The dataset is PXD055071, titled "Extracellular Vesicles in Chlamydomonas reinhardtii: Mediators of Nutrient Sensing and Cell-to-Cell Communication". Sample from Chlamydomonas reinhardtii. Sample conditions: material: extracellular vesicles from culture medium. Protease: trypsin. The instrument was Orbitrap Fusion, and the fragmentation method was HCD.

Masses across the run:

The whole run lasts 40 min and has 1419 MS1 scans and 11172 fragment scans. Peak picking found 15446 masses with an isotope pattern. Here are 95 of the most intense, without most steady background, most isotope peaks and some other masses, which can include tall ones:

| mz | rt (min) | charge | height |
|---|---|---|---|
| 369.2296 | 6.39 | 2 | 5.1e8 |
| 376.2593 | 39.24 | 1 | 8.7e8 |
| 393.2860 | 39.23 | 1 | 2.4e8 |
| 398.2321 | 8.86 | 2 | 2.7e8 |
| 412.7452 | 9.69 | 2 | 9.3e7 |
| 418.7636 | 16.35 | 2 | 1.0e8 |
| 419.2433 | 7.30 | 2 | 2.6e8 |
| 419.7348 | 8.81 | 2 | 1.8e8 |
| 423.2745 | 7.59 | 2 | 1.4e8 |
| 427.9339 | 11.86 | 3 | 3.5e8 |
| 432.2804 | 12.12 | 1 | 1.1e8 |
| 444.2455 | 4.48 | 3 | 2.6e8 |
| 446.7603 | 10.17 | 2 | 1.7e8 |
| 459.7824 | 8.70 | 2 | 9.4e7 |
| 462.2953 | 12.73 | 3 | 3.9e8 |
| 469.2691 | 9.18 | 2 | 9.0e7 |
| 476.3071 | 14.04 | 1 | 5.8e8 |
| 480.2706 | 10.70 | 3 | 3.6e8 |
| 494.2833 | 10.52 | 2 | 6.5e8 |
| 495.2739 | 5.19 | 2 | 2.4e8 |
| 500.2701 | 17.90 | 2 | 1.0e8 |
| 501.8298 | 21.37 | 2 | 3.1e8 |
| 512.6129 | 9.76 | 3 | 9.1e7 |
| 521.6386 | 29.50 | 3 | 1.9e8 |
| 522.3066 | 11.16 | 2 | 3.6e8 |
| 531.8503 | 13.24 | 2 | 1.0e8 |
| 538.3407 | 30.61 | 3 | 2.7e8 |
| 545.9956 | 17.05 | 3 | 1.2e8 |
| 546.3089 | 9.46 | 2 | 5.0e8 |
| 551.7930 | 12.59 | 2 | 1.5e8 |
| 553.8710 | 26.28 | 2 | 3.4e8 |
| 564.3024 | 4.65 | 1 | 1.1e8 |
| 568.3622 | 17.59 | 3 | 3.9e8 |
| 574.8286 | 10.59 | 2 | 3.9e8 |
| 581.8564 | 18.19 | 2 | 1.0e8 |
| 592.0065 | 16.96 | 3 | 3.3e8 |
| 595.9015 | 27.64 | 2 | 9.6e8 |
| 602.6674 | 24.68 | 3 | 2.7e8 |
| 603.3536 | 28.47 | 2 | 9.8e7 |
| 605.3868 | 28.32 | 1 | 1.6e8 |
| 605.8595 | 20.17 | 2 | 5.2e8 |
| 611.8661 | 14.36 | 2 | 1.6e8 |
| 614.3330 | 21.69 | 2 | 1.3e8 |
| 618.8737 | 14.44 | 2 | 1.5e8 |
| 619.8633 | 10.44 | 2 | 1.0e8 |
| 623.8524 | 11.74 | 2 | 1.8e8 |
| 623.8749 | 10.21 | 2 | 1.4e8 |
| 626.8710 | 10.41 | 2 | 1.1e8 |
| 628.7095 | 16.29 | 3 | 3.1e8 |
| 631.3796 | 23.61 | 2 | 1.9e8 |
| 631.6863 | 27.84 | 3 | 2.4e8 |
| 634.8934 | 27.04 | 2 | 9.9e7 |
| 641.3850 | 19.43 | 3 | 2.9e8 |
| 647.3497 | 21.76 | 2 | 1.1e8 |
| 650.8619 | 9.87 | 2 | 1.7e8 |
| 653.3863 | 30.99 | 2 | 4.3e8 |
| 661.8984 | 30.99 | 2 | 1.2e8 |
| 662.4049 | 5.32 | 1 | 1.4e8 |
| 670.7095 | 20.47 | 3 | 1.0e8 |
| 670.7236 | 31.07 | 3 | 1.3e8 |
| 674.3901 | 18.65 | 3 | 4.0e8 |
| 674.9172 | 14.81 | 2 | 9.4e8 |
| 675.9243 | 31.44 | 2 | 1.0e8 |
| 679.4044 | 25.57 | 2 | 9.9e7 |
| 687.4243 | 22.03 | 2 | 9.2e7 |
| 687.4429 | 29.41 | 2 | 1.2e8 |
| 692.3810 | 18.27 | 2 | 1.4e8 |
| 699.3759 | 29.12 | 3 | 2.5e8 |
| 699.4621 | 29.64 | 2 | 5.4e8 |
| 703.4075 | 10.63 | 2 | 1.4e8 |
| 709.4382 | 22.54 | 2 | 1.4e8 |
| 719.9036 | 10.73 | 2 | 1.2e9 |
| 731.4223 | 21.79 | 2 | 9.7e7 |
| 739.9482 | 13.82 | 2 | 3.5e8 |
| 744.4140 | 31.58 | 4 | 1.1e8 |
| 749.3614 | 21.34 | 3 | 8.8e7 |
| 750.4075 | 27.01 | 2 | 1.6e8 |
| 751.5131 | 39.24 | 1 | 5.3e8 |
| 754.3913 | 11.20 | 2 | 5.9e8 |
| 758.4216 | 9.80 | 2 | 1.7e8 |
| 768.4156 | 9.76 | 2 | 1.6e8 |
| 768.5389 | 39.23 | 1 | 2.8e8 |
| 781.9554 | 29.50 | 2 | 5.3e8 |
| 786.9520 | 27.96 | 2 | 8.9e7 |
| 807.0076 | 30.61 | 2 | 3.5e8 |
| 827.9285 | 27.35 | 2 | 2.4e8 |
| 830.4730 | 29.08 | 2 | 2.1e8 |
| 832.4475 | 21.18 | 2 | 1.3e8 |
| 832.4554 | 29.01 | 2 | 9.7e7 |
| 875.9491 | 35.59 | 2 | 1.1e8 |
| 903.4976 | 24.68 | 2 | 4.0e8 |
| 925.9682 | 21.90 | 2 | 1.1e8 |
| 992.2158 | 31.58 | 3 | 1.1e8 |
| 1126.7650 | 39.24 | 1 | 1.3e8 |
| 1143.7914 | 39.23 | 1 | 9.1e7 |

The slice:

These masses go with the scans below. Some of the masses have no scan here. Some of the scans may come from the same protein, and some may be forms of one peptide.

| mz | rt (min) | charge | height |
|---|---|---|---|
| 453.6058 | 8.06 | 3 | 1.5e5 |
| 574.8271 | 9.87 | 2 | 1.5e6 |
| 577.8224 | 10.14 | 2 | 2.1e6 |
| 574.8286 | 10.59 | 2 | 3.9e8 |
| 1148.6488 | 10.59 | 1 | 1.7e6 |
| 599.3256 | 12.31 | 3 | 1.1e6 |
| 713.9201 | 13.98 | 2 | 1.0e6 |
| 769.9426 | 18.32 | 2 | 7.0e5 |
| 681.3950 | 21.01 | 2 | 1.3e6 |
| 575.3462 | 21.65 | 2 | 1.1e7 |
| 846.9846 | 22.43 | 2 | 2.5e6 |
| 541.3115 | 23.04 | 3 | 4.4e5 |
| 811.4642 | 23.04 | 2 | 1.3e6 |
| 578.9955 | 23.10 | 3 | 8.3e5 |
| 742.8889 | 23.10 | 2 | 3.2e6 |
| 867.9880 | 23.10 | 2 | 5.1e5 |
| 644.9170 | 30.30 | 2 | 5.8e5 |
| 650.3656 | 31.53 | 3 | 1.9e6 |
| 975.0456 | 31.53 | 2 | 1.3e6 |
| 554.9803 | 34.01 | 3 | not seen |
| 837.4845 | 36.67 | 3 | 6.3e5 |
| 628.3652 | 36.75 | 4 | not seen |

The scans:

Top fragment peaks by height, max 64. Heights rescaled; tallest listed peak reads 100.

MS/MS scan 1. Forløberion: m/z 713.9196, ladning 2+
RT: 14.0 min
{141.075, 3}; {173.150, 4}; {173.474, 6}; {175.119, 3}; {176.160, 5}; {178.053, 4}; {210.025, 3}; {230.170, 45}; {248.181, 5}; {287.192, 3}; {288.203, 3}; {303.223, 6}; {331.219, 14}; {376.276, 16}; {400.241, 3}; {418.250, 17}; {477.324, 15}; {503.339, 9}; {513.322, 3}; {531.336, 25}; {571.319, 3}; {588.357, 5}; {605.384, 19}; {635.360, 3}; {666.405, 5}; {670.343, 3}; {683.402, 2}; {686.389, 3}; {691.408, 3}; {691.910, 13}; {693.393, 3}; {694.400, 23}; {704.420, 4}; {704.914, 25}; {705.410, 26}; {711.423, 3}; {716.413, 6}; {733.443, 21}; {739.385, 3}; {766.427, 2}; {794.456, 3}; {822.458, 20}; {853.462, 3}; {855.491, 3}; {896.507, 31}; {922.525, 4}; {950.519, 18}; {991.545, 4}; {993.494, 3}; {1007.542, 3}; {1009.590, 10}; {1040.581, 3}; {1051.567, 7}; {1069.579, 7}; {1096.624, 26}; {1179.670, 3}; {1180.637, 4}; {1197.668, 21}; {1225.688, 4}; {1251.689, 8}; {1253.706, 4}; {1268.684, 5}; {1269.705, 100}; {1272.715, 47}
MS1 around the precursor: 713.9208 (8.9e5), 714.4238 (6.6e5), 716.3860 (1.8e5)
Peak assignments: 230.170 -> intact tag, 303.223 -> a1, 331.219 -> b1, 376.276 -> y1, 400.241 -> b2-H2O, 418.250 -> b2, 477.324 -> y2, 503.339 -> a3, 513.322 -> b3-H2O, 531.336 -> b3, 588.357 -> y3-NH3, 605.384 -> y3, 666.405 -> a4, 694.400 -> b4, 704.914 -> parent-H2O++, 705.410 -> parent-NH3++, 716.413 -> y4-NH3, 733.443 -> y4, 822.458 -> b5, 896.507 -> y5, 922.525 -> a6, 950.519 -> b6, 1009.590 -> y6, 1051.567 -> b7, 1096.624 -> y7
Proposed sequence: (+229.16)-TSLYQQTK(+229.16)
Confidence: 99%
Could also be: none close
From: fumarate hydratase (CHLRE_06g254400v5, A8HYA9)

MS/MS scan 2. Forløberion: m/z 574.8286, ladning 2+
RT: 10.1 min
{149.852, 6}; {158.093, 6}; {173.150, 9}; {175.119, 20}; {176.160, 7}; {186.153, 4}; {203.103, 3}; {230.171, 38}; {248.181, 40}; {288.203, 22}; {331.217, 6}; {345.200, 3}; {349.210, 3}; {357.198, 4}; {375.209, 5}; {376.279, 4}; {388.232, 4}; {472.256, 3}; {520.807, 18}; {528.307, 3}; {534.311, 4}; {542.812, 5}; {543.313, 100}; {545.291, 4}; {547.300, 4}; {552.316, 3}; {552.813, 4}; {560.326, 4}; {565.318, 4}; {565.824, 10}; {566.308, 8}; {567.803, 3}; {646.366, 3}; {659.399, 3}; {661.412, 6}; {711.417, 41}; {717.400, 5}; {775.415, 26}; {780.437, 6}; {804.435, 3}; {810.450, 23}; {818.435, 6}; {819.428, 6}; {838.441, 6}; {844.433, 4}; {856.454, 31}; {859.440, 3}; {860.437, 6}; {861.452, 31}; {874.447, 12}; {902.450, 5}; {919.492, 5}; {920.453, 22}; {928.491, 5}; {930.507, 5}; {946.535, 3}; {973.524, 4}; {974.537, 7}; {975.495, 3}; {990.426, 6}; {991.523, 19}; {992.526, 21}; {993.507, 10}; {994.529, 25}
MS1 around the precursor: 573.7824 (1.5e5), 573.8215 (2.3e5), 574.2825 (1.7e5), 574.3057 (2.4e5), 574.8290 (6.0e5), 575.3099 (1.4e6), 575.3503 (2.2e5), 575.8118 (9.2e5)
Peak assignments: 158.093 -> y1-NH3, 175.119 -> y1, 230.171 -> intact tag, 288.203 -> y2, 331.217 -> b1, 357.198 -> y7-H2O++, 547.300 -> b3, 565.824 -> parent-H2O++, 566.308 -> parent-NH3++, 646.366 -> b4, 717.400 -> b5, 804.435 -> b6, 818.435 -> y8, 861.452 -> b7, 974.537 -> b8
Proposed sequence: (+229.16)-TSEVASGLR
Confidence: 99%
Could also be: none close
From: Uncharacterized protein (CHLRE_10g463370v5, A0A2K3DC16)

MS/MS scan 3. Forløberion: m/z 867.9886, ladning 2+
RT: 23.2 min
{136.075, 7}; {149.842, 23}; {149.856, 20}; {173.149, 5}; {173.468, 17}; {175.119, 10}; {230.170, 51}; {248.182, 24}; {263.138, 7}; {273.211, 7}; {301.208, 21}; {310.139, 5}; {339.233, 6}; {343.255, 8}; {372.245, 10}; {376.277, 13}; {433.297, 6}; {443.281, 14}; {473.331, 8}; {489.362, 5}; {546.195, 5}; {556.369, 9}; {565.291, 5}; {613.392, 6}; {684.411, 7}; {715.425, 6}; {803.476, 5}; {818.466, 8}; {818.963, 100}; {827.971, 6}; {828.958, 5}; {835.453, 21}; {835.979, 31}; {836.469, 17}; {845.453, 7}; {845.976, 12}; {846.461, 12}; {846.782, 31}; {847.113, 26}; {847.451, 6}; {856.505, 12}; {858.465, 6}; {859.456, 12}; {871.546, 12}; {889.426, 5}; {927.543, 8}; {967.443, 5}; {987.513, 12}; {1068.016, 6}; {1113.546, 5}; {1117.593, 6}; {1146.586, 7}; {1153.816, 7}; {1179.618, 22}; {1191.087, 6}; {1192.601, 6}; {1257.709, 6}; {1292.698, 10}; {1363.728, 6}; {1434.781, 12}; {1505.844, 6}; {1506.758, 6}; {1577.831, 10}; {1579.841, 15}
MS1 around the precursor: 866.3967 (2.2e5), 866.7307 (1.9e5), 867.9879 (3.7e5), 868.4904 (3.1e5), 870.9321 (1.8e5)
Peak assignments: 175.119 -> y1, 230.170 -> intact tag, 273.211 -> a1, 301.208 -> b1, 372.245 -> b2, 443.281 -> b3, 556.369 -> b4, 613.392 -> b5, 684.411 -> b6, 1179.618 -> y11, 1292.698 -> y12, 1363.728 -> y13, 1434.781 -> y14
Proposed sequence: (+229.16)-AAAIGAFQTTQLSAR
Confidence: 99%
Could also be: none close
From: EF-hand domain-containing protein (CHLRE_01g040850v5, A0A2K3E7D7)

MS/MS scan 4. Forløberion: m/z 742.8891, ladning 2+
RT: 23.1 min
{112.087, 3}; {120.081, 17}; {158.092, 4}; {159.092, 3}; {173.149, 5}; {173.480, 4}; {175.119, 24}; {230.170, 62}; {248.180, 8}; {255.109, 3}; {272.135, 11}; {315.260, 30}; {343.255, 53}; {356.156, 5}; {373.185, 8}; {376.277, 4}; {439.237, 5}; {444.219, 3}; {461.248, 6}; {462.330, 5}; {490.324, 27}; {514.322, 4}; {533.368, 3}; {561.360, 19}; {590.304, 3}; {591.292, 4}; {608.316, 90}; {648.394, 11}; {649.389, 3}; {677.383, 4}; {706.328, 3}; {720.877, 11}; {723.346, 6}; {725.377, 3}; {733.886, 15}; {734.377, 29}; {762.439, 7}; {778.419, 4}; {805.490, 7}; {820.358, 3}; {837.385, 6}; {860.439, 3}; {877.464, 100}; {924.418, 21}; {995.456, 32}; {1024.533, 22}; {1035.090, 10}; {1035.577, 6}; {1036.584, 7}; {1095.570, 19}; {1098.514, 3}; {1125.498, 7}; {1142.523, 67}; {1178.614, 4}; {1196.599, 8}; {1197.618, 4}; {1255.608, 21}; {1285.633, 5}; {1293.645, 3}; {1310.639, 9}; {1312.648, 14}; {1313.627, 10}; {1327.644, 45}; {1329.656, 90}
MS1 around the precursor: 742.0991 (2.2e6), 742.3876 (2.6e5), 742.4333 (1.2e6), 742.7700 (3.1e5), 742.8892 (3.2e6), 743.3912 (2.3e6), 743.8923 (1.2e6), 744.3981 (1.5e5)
Peak assignments: 112.087 -> immonium R-NH3, 120.081 -> immonium F, 158.092 -> y1-NH3, 175.119 -> y1, 230.170 -> intact tag, 272.135 -> y2-NH3, 315.260 -> a1, 343.255 -> b1, 373.185 -> y3-NH3, 444.219 -> y4-NH3, 461.248 -> y4, 462.330 -> a2, 490.324 -> b2, 533.368 -> a3, 561.360 -> b3, 590.304 -> y5-H2O, 591.292 -> y5-NH3, 608.316 -> y5, 648.394 -> b4, 723.346 -> y6, 733.886 -> parent-H2O++, 734.377 -> parent-NH3++, 762.439 -> b5, 820.358 -> y7-NH3, 837.385 -> y7, 860.439 -> b6-NH3, 877.464 -> b6, 924.418 -> y8, 995.456 -> y9, 1024.533 -> b7, 1095.570 -> b8, 1125.498 -> y10-NH3, 1142.523 -> y10, 1178.614 -> b9-H2O, 1293.645 -> b10-NH3
Proposed sequence: (+229.16)-LFASNDFATNR
Confidence: 99%
Could also be: none close
From: EF-hand domain-containing protein (CHLRE_01g040850v5, A0A2K3E7D7)

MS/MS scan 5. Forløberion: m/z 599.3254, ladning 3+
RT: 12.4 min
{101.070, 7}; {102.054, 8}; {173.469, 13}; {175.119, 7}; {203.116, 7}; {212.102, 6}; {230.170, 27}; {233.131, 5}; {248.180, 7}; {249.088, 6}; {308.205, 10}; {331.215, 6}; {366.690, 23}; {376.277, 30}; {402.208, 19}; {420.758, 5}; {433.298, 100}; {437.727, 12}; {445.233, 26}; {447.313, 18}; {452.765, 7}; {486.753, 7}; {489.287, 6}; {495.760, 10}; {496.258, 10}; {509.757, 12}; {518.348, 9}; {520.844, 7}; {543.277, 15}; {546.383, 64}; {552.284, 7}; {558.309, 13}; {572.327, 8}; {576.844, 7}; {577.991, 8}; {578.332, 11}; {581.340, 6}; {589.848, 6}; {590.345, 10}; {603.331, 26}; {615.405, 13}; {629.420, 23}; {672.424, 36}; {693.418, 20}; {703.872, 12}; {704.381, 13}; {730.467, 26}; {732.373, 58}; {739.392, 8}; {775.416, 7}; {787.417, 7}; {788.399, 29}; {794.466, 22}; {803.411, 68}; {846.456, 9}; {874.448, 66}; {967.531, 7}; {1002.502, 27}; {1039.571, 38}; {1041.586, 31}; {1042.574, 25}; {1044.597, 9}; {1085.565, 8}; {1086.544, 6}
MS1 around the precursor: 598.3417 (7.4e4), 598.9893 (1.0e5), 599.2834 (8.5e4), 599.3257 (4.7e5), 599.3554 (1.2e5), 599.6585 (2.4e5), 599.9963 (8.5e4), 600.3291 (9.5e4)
Peak assignments: 101.070 -> immonium Q, 102.054 -> immonium E, 230.170 -> intact tag, 331.215 -> b1, 376.277 -> y1, 433.298 -> y2, 452.765 -> y6-H2O++, 489.287 -> b3, 546.383 -> y3, 577.991 -> parent-CH4SO+++, 603.331 -> b4, 629.420 -> y4-CH4SO, 693.418 -> y4, 704.381 -> a5, 730.467 -> y5-CH4SO, 732.373 -> b5, 775.416 -> a6, 794.466 -> y5, 803.411 -> b6, 846.456 -> a7, 874.448 -> b7, 1002.502 -> b8
Proposed sequence: (+229.16)-TASNEAAQTM(+15.99)IGK(+229.16)
Confidence: 99%
Could also be: none close
From: eIF-4F 25 kDa subunit (CHLRE_03g199900v5, A8IXR5)

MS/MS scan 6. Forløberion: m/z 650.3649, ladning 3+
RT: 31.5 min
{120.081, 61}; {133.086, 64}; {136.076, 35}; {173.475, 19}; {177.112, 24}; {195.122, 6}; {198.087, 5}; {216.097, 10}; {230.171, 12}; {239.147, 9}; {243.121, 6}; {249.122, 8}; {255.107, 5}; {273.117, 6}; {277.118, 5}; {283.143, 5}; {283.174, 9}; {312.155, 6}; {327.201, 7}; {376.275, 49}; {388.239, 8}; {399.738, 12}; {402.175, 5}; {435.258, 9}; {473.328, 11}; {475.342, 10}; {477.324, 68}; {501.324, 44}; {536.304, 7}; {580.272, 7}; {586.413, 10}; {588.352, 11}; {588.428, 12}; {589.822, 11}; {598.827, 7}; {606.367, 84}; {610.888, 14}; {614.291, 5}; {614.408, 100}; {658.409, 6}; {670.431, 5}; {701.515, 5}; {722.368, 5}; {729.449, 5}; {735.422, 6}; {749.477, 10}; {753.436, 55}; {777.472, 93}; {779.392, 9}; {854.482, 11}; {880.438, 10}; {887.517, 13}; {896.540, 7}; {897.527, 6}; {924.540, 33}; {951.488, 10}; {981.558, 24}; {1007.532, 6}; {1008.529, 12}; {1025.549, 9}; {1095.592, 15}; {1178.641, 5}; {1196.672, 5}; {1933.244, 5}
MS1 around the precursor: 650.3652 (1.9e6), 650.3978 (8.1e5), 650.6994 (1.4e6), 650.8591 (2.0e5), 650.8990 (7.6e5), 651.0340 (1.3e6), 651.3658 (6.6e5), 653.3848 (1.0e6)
Peak assignments: 120.081 -> immonium F, 136.076 -> immonium Y, 198.087 -> internal-NT-H2O, 216.097 -> internal-NT, 230.171 -> intact tag, 249.122 -> internal-TF, 277.118 -> internal-FE, 376.275 -> y1, 388.239 -> b2, 473.328 -> a3, 477.324 -> y2, 501.324 -> b3, 586.413 -> a4, 588.352 -> y3-H2O, 606.367 -> y3, 614.408 -> b4, 735.422 -> y4-H2O, 749.477 -> a5, 753.436 -> y4, 777.472 -> b5, 854.482 -> y5, 896.540 -> a6, 924.540 -> b6, 981.558 -> b7, 1007.532 -> y7-H2O, 1008.529 -> y7-NH3, 1025.549 -> y7, 1178.641 -> b9-H2O
Proposed sequence: (+229.16)-GTIIYFGNTFETK(+229.16)
Confidence: 99%
Could also be: none close
From: Uncharacterized protein (CHLRE_10g463370v5, A0A2K3DC16)

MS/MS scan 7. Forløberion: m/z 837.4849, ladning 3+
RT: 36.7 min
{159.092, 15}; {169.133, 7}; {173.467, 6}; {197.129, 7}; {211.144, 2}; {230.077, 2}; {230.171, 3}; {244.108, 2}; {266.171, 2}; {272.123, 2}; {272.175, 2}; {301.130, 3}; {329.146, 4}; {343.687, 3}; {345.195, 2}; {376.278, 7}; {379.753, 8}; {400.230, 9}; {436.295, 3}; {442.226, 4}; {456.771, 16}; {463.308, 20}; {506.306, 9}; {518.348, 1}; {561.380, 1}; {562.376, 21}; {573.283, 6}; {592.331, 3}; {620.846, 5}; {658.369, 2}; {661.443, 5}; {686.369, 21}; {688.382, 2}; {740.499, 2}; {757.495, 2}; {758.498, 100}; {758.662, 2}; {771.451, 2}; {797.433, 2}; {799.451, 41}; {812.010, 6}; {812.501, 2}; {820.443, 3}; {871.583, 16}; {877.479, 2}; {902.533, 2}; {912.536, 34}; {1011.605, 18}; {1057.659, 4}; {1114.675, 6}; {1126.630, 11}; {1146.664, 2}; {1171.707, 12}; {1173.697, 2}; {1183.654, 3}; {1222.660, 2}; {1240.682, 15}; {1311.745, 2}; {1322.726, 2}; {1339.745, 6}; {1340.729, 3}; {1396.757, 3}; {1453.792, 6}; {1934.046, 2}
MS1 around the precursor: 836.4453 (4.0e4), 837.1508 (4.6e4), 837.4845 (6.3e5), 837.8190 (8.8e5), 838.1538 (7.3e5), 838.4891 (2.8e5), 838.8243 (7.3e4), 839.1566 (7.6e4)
Peak assignments: 159.092 -> immonium W, 169.133 -> internal-PV-CO, 197.129 -> internal-PV, 211.144 -> internal-LP, 230.077 -> internal-DGG, 230.171 -> intact tag, 244.108 -> internal-GW, 272.123 -> internal-VDG, 301.130 -> internal-GGW, 329.146 -> internal-VDGG, 345.195 -> b1, 376.278 -> y1, 379.753 -> y5++, 436.295 -> y6++, 463.308 -> y2, 562.376 -> y3, 573.283 -> b4, 658.369 -> a5, 661.443 -> y4, 686.369 -> b5, 758.498 -> y5, 799.451 -> b6, 871.583 -> y6, 912.536 -> b7, 1011.605 -> b8, 1057.659 -> y7, 1114.675 -> y8, 1126.630 -> b9, 1171.707 -> y9, 1183.654 -> b10, 1222.660 -> b11-H2O, 1240.682 -> b11, 1311.745 -> a12, 1322.726 -> b12-NH3, 1339.745 -> b12, 1396.757 -> b13, 1453.792 -> b14
Proposed sequence: (+229.16)-DGGNLILVDGGVGGWLPVVSK(+229.16)
Confidence: 99%
Could also be: none close
From: Uncharacterized protein (CHLRE_10g463370v5, A0A2K3DC16)

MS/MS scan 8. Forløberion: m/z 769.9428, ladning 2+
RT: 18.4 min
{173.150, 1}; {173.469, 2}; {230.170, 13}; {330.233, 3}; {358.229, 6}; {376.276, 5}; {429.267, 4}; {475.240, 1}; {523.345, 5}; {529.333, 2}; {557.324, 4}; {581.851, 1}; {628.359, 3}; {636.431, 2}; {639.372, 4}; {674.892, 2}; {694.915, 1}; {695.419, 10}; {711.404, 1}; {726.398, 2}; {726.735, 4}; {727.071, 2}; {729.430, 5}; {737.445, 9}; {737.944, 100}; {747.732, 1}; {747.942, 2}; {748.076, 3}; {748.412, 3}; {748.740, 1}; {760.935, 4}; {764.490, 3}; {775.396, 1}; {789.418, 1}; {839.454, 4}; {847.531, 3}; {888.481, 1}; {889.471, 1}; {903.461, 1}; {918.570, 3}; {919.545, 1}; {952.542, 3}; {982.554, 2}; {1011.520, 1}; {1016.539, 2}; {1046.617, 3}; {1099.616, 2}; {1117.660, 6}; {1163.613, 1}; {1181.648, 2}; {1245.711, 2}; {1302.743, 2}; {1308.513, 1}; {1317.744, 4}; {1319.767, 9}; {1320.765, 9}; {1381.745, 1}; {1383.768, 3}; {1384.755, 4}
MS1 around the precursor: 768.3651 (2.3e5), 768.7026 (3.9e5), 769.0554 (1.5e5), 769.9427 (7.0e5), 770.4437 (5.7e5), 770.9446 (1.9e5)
Peak assignments: 230.170 -> intact tag, 330.233 -> a1, 358.229 -> b1, 376.276 -> y1, 429.267 -> b2, 523.345 -> y2, 529.333 -> a3, 557.324 -> b3, 628.359 -> b4, 636.431 -> y3, 711.404 -> b5-CH4SO, 737.944 -> parent-CH4SO++, 760.935 -> parent-H2O++, 764.490 -> y4, 775.396 -> b5, 839.454 -> b6-CH4SO, 903.461 -> b6, 952.542 -> b7-CH4SO, 982.554 -> y6, 1016.539 -> b7, 1046.617 -> y7-CH4SO, 1099.616 -> b8-CH4SO, 1117.660 -> y8-CH4SO, 1163.613 -> b8, 1181.648 -> y8
Proposed sequence: (+229.16)-QAQAM(+15.99)QIFK(+229.16)
Confidence: 99%
Could also be: none close
From: Kinesin associated protein (KAP, Q5G8B9)

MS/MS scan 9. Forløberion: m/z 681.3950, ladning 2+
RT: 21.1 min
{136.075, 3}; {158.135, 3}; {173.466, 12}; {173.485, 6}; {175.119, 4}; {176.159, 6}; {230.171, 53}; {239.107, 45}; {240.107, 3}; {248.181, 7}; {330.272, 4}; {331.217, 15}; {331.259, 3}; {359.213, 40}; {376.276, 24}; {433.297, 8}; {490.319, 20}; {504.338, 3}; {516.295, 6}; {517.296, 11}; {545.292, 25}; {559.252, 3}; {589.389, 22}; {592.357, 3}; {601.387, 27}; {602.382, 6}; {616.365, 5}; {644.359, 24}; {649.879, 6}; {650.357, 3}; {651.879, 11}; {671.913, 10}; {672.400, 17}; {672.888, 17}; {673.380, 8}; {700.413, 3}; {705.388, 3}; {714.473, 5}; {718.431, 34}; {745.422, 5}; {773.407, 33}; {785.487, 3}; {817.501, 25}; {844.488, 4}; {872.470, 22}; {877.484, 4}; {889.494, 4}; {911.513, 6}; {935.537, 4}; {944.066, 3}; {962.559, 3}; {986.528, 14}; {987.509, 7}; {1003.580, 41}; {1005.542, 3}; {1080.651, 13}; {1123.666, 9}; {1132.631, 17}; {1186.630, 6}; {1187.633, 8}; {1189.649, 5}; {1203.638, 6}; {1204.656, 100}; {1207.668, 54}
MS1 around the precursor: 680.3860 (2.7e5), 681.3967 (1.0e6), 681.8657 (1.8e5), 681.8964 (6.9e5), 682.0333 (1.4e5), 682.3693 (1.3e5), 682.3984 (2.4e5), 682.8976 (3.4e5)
Peak assignments: 230.171 -> intact tag, 331.217 -> a1, 359.213 -> b1, 376.276 -> y1, 490.319 -> y2, 517.296 -> a2, 545.292 -> b2, 589.389 -> y3, 616.365 -> a3, 644.359 -> b3, 672.888 -> parent-NH3++, 700.413 -> y4-H2O, 718.431 -> y4, 773.407 -> b4, 817.501 -> y5, 872.470 -> b5, 1003.580 -> y6
Proposed sequence: (+229.16)-EWVEVNK(+229.16)
Confidence: 99%
Could also be: none close
From: Carboxypeptidase (CHLRE_17g734900v5, A0A2K3CRC1)

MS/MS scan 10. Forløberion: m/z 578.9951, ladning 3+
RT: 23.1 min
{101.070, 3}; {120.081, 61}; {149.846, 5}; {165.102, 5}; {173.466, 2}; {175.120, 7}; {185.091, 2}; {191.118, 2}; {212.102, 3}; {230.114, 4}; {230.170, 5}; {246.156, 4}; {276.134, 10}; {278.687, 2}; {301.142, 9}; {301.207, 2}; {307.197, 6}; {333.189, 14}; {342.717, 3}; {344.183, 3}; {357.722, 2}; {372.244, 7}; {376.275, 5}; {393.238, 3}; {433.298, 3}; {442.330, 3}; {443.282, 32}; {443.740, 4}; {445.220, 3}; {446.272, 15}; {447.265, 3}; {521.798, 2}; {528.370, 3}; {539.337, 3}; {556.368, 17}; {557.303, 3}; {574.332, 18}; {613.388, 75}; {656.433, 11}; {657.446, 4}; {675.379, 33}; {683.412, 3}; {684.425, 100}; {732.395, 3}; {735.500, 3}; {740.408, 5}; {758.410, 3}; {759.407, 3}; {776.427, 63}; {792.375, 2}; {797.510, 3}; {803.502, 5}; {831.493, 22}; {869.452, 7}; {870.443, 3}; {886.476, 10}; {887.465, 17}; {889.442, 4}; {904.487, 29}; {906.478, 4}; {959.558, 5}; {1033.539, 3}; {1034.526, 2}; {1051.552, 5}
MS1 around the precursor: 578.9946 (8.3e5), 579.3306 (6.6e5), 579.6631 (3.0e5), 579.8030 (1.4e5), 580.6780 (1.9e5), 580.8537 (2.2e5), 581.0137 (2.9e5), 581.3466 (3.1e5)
Same neutral mass as scan 3, at another charge and at about the same time. Recurring here: scan 3's b1, b2, b3, b4, b5, b6 and y1.
Peak assignments: 101.070 -> immonium Q, 120.081 -> immonium F, 175.120 -> y1, 212.102 -> internal-QT-H2O, 230.114 -> internal-QT, 230.170 -> intact tag, 246.156 -> y2, 276.134 -> internal-FQ, 301.207 -> b1, 333.189 -> y3, 372.244 -> b2, 443.282 -> b3, 443.740 -> y8-H2O++, 446.272 -> y4, 528.370 -> a4, 556.368 -> b4, 557.303 -> y5-NH3, 574.332 -> y5, 613.388 -> b5, 656.433 -> a6, 675.379 -> y6, 684.425 -> b6, 758.410 -> y7-H2O, 759.407 -> y7-NH3, 776.427 -> y7, 803.502 -> a7, 831.493 -> b7, 886.476 -> y8-H2O, 887.465 -> y8-NH3, 904.487 -> y8, 959.558 -> b8, 1033.539 -> y9-H2O, 1034.526 -> y9-NH3, 1051.552 -> y9
Proposed sequence: (+229.16)-AAAIGAFQTTQLSAR
Confidence: 99%
Could also be: none close
From: EF-hand domain-containing protein (CHLRE_01g040850v5, A0A2K3E7D7)

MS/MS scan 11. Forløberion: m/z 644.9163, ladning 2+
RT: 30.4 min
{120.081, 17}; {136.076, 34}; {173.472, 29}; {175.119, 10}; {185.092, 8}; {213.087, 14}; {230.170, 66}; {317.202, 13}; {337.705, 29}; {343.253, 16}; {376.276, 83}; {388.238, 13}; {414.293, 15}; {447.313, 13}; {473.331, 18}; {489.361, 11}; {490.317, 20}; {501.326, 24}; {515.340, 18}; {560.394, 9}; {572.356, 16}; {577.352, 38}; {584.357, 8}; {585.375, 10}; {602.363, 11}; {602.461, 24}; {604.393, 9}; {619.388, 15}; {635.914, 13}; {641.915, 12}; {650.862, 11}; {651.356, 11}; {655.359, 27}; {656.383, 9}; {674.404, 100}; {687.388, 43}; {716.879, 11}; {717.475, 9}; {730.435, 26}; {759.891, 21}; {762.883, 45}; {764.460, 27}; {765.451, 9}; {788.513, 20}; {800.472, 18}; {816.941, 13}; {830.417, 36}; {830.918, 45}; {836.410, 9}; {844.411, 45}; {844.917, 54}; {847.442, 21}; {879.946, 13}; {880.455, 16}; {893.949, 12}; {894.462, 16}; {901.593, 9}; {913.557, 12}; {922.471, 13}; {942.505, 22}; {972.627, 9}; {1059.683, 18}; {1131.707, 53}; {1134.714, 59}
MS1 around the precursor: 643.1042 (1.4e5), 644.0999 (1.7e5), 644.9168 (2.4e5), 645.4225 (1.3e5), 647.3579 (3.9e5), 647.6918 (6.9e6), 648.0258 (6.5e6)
Peak assignments: 230.170 -> intact tag, 317.202 -> b1, 376.276 -> y1, 388.238 -> b2, 473.331 -> a3, 489.361 -> y2, 501.326 -> b3, 572.356 -> b4, 635.914 -> parent-H2O++, 687.388 -> b5, 717.475 -> y4, 788.513 -> y5, 800.472 -> b6, 901.593 -> y6, 913.557 -> b7, 972.627 -> y7
Proposed sequence: (+229.16)-SALADLLK(+229.16)
Confidence: 99%
Could also be: none close
From: MEKHLA domain-containing protein (CHLRE_03g186000v5, A0A2K3DY23)

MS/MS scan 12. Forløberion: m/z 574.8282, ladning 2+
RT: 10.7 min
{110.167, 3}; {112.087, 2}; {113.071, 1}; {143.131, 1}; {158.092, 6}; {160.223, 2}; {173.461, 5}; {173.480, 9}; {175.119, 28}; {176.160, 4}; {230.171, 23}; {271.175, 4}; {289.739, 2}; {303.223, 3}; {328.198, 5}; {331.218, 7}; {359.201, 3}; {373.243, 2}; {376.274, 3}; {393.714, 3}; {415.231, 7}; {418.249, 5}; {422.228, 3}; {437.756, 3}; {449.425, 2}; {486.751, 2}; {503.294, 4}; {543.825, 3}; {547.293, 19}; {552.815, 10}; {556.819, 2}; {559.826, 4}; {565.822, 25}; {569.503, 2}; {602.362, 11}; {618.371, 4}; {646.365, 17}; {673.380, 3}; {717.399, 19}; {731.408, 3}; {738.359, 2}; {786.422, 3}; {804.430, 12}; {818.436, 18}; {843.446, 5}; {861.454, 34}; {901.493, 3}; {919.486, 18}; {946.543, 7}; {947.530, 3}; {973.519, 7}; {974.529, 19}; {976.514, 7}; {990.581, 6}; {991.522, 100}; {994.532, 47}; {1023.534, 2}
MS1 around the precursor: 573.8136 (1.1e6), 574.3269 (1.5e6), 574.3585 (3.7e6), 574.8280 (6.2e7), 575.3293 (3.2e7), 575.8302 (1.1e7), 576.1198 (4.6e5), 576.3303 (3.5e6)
The same precursor as scan 2. Shared peaks include scan 2's b3, b4, b5, b6, b7, b8, y1 and y8.
Peak assignments: 112.087 -> immonium R-NH3, 158.092 -> y1-NH3, 175.119 -> y1, 230.171 -> intact tag, 271.175 -> y2-NH3, 303.223 -> a1, 328.198 -> y3-NH3, 331.218 -> b1, 415.231 -> y4-NH3, 418.249 -> b2, 503.294 -> y5, 547.293 -> b3, 565.822 -> parent-H2O++, 602.362 -> y6, 618.371 -> a4, 646.365 -> b4, 717.399 -> b5, 731.408 -> y7, 786.422 -> b6-H2O, 804.430 -> b6, 818.436 -> y8, 843.446 -> b7-H2O, 861.454 -> b7, 946.543 -> a8, 974.529 -> b8
Proposed sequence: (+229.16)-TSEVASGLR
Confidence: 99%
Could also be: none close
From: Uncharacterized protein (CHLRE_10g463370v5, A0A2K3DC16)

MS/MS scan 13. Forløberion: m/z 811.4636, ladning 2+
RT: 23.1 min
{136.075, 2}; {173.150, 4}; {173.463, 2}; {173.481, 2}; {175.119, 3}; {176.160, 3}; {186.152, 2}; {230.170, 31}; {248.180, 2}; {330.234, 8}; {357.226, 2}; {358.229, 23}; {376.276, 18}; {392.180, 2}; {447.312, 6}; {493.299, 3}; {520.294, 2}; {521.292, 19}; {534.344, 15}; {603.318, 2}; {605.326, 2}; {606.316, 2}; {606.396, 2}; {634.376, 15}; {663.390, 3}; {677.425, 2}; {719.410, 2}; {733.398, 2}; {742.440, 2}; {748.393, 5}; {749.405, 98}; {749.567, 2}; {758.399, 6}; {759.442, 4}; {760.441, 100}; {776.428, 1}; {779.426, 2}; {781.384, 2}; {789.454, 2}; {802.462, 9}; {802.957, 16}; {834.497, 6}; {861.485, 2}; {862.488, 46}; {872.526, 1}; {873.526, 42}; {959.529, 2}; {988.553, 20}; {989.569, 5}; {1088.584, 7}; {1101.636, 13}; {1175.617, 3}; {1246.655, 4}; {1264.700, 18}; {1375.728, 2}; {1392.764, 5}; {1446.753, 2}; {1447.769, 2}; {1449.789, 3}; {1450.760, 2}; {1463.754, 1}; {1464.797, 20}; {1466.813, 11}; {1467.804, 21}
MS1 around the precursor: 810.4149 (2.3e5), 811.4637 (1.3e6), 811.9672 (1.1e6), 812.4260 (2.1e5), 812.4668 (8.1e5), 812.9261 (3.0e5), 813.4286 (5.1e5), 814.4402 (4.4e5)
Peak assignments: 136.075 -> immonium Y, 230.170 -> intact tag, 330.234 -> a1, 358.229 -> b1, 376.276 -> y1, 392.180 -> internal-YLD, 447.312 -> y2, 493.299 -> a2, 521.292 -> b2, 534.344 -> y3, 634.376 -> b3, 663.390 -> y4, 749.405 -> b4, 760.441 -> y5, 802.462 -> parent-H2O++, 802.957 -> parent-NH3++, 834.497 -> a5, 862.488 -> b5, 873.526 -> y6, 988.553 -> y7, 1088.584 -> b7, 1101.636 -> y8, 1175.617 -> b8, 1246.655 -> b9, 1264.700 -> y9
Proposed sequence: (+229.16)-QYLDIPESAK(+229.16)
Confidence: 99%
Could also be: none close
From: eIF-4F 25 kDa subunit (CHLRE_03g199900v5, A8IXR5)

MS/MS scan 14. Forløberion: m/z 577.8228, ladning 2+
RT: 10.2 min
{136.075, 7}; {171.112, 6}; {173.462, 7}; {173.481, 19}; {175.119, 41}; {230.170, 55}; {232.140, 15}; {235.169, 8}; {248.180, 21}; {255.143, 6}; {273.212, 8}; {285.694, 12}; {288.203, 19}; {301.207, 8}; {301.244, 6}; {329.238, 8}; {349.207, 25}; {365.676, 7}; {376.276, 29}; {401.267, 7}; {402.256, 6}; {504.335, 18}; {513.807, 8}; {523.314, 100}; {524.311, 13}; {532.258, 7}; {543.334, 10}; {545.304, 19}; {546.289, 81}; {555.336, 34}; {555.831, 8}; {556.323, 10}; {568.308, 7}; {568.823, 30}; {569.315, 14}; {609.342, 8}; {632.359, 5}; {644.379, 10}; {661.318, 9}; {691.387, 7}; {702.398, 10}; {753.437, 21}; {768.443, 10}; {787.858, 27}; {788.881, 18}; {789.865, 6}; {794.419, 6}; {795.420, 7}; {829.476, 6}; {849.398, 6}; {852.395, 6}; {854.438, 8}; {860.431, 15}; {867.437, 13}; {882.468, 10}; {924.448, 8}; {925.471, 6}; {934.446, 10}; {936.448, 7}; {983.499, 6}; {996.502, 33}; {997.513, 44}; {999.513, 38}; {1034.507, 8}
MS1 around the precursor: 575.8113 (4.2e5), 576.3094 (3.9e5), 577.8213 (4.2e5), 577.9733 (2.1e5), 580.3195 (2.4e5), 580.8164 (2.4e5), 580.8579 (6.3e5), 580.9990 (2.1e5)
Peak assignments: nothing assigned
Proposed sequence: no reliable match

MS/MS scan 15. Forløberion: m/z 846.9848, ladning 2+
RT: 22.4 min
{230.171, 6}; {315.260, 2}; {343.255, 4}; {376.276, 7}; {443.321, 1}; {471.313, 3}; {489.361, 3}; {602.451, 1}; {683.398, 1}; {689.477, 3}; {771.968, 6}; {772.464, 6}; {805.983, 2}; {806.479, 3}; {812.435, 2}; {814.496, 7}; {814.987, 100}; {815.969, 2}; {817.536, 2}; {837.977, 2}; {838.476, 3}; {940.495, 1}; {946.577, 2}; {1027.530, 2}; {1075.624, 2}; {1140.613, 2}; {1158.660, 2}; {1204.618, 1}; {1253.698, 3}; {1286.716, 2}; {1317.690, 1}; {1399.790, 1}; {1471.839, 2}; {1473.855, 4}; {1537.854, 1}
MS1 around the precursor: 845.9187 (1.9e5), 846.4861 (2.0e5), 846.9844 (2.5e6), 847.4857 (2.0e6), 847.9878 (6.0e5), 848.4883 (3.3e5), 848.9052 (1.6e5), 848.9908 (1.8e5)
Peak assignments: 230.171 -> intact tag, 315.260 -> a1, 343.255 -> b1, 376.276 -> y1, 443.321 -> a2, 471.313 -> b2, 489.361 -> y2, 602.451 -> y3, 683.398 -> b4-CH4SO, 689.477 -> y4, 812.435 -> b5-CH4SO, 814.987 -> parent-CH4SO++, 817.536 -> y5, 837.977 -> parent-H2O++, 838.476 -> parent-NH3++, 940.495 -> b6-CH4SO, 946.577 -> y6, 1027.530 -> b7-CH4SO, 1075.624 -> y7, 1140.613 -> b8-CH4SO, 1158.660 -> y8-CH4SO, 1204.618 -> b8, 1253.698 -> b9-CH4SO, 1286.716 -> y9-CH4SO, 1317.690 -> b9
Proposed sequence: (+229.16)-LQM(+15.99)EEQSLIK(+229.16)
Confidence: 99%
Could also be: none close
From: Intraflagellar transport particle protein IFT20 (IFT20, Q8LLV9)

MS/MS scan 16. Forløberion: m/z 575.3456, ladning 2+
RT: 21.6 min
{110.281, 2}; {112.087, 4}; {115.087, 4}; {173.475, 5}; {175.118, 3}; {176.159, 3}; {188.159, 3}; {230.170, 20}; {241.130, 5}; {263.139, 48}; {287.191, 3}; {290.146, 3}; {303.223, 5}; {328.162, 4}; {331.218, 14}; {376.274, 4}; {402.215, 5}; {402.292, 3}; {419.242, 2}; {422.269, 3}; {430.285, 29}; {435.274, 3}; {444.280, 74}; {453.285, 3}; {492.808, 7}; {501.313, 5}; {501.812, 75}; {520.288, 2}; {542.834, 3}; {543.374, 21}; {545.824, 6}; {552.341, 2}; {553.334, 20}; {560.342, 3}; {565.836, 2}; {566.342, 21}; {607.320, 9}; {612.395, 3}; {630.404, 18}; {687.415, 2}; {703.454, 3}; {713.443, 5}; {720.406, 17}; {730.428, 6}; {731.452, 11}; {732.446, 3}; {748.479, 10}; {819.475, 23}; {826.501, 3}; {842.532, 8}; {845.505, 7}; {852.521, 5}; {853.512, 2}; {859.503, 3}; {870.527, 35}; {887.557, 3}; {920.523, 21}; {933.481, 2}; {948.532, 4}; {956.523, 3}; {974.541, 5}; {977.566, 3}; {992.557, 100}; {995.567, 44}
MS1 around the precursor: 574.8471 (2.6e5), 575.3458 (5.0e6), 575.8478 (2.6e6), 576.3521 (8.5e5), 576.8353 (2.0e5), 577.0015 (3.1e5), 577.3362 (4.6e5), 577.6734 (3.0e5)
Peak assignments: 112.087 -> immonium R-NH3, 230.170 -> intact tag, 263.139 -> y2, 303.223 -> a1, 331.218 -> b1, 402.215 -> y3-NH3, 402.292 -> a2, 419.242 -> y3, 430.285 -> b2, 435.274 -> b6-H2O++, 444.280 -> b6++, 492.808 -> b7++, 520.288 -> y4, 543.374 -> b3, 566.342 -> parent-H2O++, 607.320 -> y5, 612.395 -> b4-H2O, 630.404 -> b4, 703.454 -> a5, 713.443 -> b5-H2O, 720.406 -> y6, 731.452 -> b5, 819.475 -> y7, 870.527 -> b6-NH3, 887.557 -> b6
Proposed sequence: (+229.16)-TVLSTRPF
Confidence: 99%
Could also be: none close
From: Uncharacterized protein (CHLRE_10g463370v5, A0A2K3DC16)

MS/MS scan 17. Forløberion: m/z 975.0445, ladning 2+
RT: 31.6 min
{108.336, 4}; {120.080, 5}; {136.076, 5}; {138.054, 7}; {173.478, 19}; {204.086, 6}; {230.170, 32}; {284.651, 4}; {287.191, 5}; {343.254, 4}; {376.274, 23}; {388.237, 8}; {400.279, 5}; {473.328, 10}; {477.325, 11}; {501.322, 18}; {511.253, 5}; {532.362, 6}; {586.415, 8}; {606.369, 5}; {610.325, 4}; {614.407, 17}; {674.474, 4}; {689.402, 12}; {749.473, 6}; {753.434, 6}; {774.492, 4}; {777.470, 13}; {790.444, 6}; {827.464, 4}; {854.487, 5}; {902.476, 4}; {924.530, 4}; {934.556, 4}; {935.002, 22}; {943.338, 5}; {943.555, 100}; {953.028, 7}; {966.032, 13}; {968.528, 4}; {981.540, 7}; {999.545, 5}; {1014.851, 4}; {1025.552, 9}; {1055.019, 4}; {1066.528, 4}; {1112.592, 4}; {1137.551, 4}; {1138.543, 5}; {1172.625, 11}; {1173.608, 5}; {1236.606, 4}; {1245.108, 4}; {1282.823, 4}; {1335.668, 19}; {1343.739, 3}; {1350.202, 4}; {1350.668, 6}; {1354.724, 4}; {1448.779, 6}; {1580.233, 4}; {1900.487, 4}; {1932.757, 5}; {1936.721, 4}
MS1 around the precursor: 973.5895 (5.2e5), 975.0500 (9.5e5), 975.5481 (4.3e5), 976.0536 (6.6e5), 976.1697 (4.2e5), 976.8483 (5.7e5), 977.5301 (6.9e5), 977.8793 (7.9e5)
Same neutral mass as scan 6, at another charge and at about the same time. Recurring here: scan 6's b5, b6, y1, y2, y3, y4, y5 and y7.
Peak assignments: 120.080 -> immonium F, 136.076 -> immonium Y, 230.170 -> intact tag, 287.191 -> b1, 376.274 -> y1, 388.237 -> b2, 473.328 -> a3, 477.325 -> y2, 501.322 -> b3, 586.415 -> a4, 606.369 -> y3, 614.407 -> b4, 749.473 -> a5, 753.434 -> y4, 777.470 -> b5, 854.487 -> y5, 924.530 -> b6, 966.032 -> parent-H2O++, 968.528 -> y6, 1025.552 -> y7, 1172.625 -> y8, 1335.668 -> y9, 1343.739 -> b10, 1448.779 -> y10
Proposed sequence: (+229.16)-GTIIYFGNTFETK(+229.16)
Confidence: 99%
Could also be: none close
From: Uncharacterized protein (CHLRE_10g463370v5, A0A2K3DC16)

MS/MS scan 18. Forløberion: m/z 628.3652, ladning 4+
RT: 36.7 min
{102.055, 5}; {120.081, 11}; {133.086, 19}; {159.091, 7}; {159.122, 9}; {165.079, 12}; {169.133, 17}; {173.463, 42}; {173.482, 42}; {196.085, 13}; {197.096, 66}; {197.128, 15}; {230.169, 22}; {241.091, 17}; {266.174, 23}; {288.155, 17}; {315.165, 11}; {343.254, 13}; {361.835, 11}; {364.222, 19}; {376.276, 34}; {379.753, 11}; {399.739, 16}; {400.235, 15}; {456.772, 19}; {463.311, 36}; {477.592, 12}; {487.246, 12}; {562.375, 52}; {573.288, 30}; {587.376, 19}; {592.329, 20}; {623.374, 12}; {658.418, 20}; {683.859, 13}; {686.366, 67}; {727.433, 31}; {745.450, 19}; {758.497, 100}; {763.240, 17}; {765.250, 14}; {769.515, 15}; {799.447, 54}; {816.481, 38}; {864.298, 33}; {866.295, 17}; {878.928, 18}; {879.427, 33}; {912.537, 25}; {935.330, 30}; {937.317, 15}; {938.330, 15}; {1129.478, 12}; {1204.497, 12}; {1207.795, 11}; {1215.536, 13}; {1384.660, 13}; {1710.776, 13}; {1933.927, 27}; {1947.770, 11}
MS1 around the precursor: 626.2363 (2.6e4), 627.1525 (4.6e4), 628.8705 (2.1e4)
Same neutral mass as scan 7, in a different charge state and at about the same time. Recurring here: that scan's b5, b6, b7, y1, y2, y3, y5 and y5++.
Peak assignments: 159.091 -> immonium W, 230.169 -> intact tag, 376.276 -> y1, 379.753 -> y5++, 463.311 -> y2, 562.375 -> y3, 573.288 -> b4, 686.366 -> b5, 758.497 -> y5, 799.447 -> b6, 912.537 -> b7
Proposed sequence: (+229.16)-DGGNLILVDGGVGGWLPVVSK(+229.16)
Confidence: 90%
Could also be: none close
From: Uncharacterized protein (CHLRE_10g463370v5, A0A2K3DC16)

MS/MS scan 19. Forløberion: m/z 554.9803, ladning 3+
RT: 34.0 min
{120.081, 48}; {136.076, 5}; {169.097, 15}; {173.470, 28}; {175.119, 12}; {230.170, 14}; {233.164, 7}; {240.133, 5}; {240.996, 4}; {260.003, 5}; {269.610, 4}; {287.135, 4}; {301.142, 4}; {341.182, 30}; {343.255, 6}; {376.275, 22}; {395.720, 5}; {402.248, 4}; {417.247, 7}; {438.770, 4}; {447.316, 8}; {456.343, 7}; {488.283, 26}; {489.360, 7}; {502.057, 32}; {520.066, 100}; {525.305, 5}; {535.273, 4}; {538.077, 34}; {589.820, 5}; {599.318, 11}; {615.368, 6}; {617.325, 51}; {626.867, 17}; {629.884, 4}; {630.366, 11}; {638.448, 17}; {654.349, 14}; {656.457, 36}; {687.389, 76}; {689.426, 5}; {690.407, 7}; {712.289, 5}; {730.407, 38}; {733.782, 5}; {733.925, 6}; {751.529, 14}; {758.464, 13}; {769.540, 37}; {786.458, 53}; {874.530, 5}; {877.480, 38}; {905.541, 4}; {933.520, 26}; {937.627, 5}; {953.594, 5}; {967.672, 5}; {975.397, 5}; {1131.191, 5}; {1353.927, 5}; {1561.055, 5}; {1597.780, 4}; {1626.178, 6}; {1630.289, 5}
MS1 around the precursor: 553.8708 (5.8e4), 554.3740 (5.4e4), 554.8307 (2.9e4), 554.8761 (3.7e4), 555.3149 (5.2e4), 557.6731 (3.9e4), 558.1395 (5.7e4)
Peak assignments: 120.081 -> immonium F, 175.119 -> y1, 230.170 -> intact tag, 287.135 -> y2-NH3, 343.255 -> b1, 417.247 -> y3, 488.283 -> y4, 599.318 -> y5-H2O, 617.325 -> y5, 630.366 -> b4, 687.389 -> b5, 730.407 -> y6, 758.464 -> a6, 786.458 -> b6, 877.480 -> y7, 933.520 -> b7
Proposed sequence: (+229.16)-ITGEGVFLEALER
Confidence: 99%
Could also be: none close
From: fumarate hydratase (CHLRE_06g254400v5, A8HYA9)

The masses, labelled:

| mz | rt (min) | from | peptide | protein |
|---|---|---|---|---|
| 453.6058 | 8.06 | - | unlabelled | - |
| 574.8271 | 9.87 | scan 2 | (+229.16)-TSEVASGLR | Uncharacterized protein (A0A2K3DC16) |
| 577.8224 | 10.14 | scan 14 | unlabelled | - |
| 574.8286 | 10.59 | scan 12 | (+229.16)-TSEVASGLR | Uncharacterized protein (A0A2K3DC16) |
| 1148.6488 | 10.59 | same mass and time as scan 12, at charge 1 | (+229.16)-TSEVASGLR | Uncharacterized protein (A0A2K3DC16) |
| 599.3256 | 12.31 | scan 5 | (+229.16)-TASNEAAQTM(+15.99)IGK(+229.16) | eIF-4F 25 kDa subunit (A8IXR5) |
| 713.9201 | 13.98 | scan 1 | (+229.16)-TSLYQQTK(+229.16) | fumarate hydratase (A8HYA9) |
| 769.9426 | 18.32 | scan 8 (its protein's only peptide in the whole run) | (+229.16)-QAQAM(+15.99)QIFK(+229.16) | KAP (rests on one peptide) |
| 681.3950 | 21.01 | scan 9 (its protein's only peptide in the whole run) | (+229.16)-EWVEVNK(+229.16) | Carboxypeptidase (A0A2K3CRC1) (rests on one peptide) |
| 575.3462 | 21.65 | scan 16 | (+229.16)-TVLSTRPF | Uncharacterized protein (A0A2K3DC16) |
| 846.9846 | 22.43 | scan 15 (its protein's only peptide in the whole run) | (+229.16)-LQM(+15.99)EEQSLIK(+229.16) | IFT20 (rests on one peptide) |
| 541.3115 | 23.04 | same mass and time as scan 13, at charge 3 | (+229.16)-QYLDIPESAK(+229.16) | eIF-4F 25 kDa subunit (A8IXR5) |
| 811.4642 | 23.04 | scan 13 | (+229.16)-QYLDIPESAK(+229.16) | eIF-4F 25 kDa subunit (A8IXR5) |
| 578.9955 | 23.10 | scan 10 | (+229.16)-AAAIGAFQTTQLSAR | EF-hand domain-containing protein (A0A2K3E7D7) |
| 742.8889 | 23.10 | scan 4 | (+229.16)-LFASNDFATNR | EF-hand domain-containing protein (A0A2K3E7D7) |
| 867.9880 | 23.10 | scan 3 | (+229.16)-AAAIGAFQTTQLSAR | EF-hand domain-containing protein (A0A2K3E7D7) |
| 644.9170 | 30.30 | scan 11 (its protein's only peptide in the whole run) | (+229.16)-SALADLLK(+229.16) | MEKHLA domain-containing protein (A0A2K3DY23) (rests on one peptide) |
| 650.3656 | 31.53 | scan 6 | (+229.16)-GTIIYFGNTFETK(+229.16) | Uncharacterized protein (A0A2K3DC16) |
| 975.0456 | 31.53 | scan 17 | (+229.16)-GTIIYFGNTFETK(+229.16) | Uncharacterized protein (A0A2K3DC16) |
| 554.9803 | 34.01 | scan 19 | (+229.16)-ITGEGVFLEALER | fumarate hydratase (A8HYA9) |
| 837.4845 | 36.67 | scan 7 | (+229.16)-DGGNLILVDGGVGGWLPVVSK(+229.16) | Uncharacterized protein (A0A2K3DC16) |
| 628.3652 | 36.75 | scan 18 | (+229.16)-DGGNLILVDGGVGGWLPVVSK(+229.16) | Uncharacterized protein (A0A2K3DC16) |

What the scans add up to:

- Scans 1 and 19: 2 peptides of fumarate hydratase (CHLRE_06g254400v5, A8HYA9). These scans cover residues 242-249 and 377-389 of its 589 residues.
- Scans 2, 6, 7, 12, 16, 17 and 18: 4 peptides of Uncharacterized protein (CHLRE_10g463370v5, A0A2K3DC16). These scans cover residues 140-160, 200-208, 216-223 and 238-250 of its 380 residues.
- Scans 3, 4 and 10: 2 peptides of EF-hand domain-containing protein (CHLRE_01g040850v5, A0A2K3E7D7). These scans cover residues 490-500 and 829-843 of its 2022 residues.
- Scans 5 and 13: 2 peptides of eIF-4F 25 kDa subunit (CHLRE_03g199900v5, A8IXR5). These scans cover residues 156-168 and 172-181 of its 202 residues.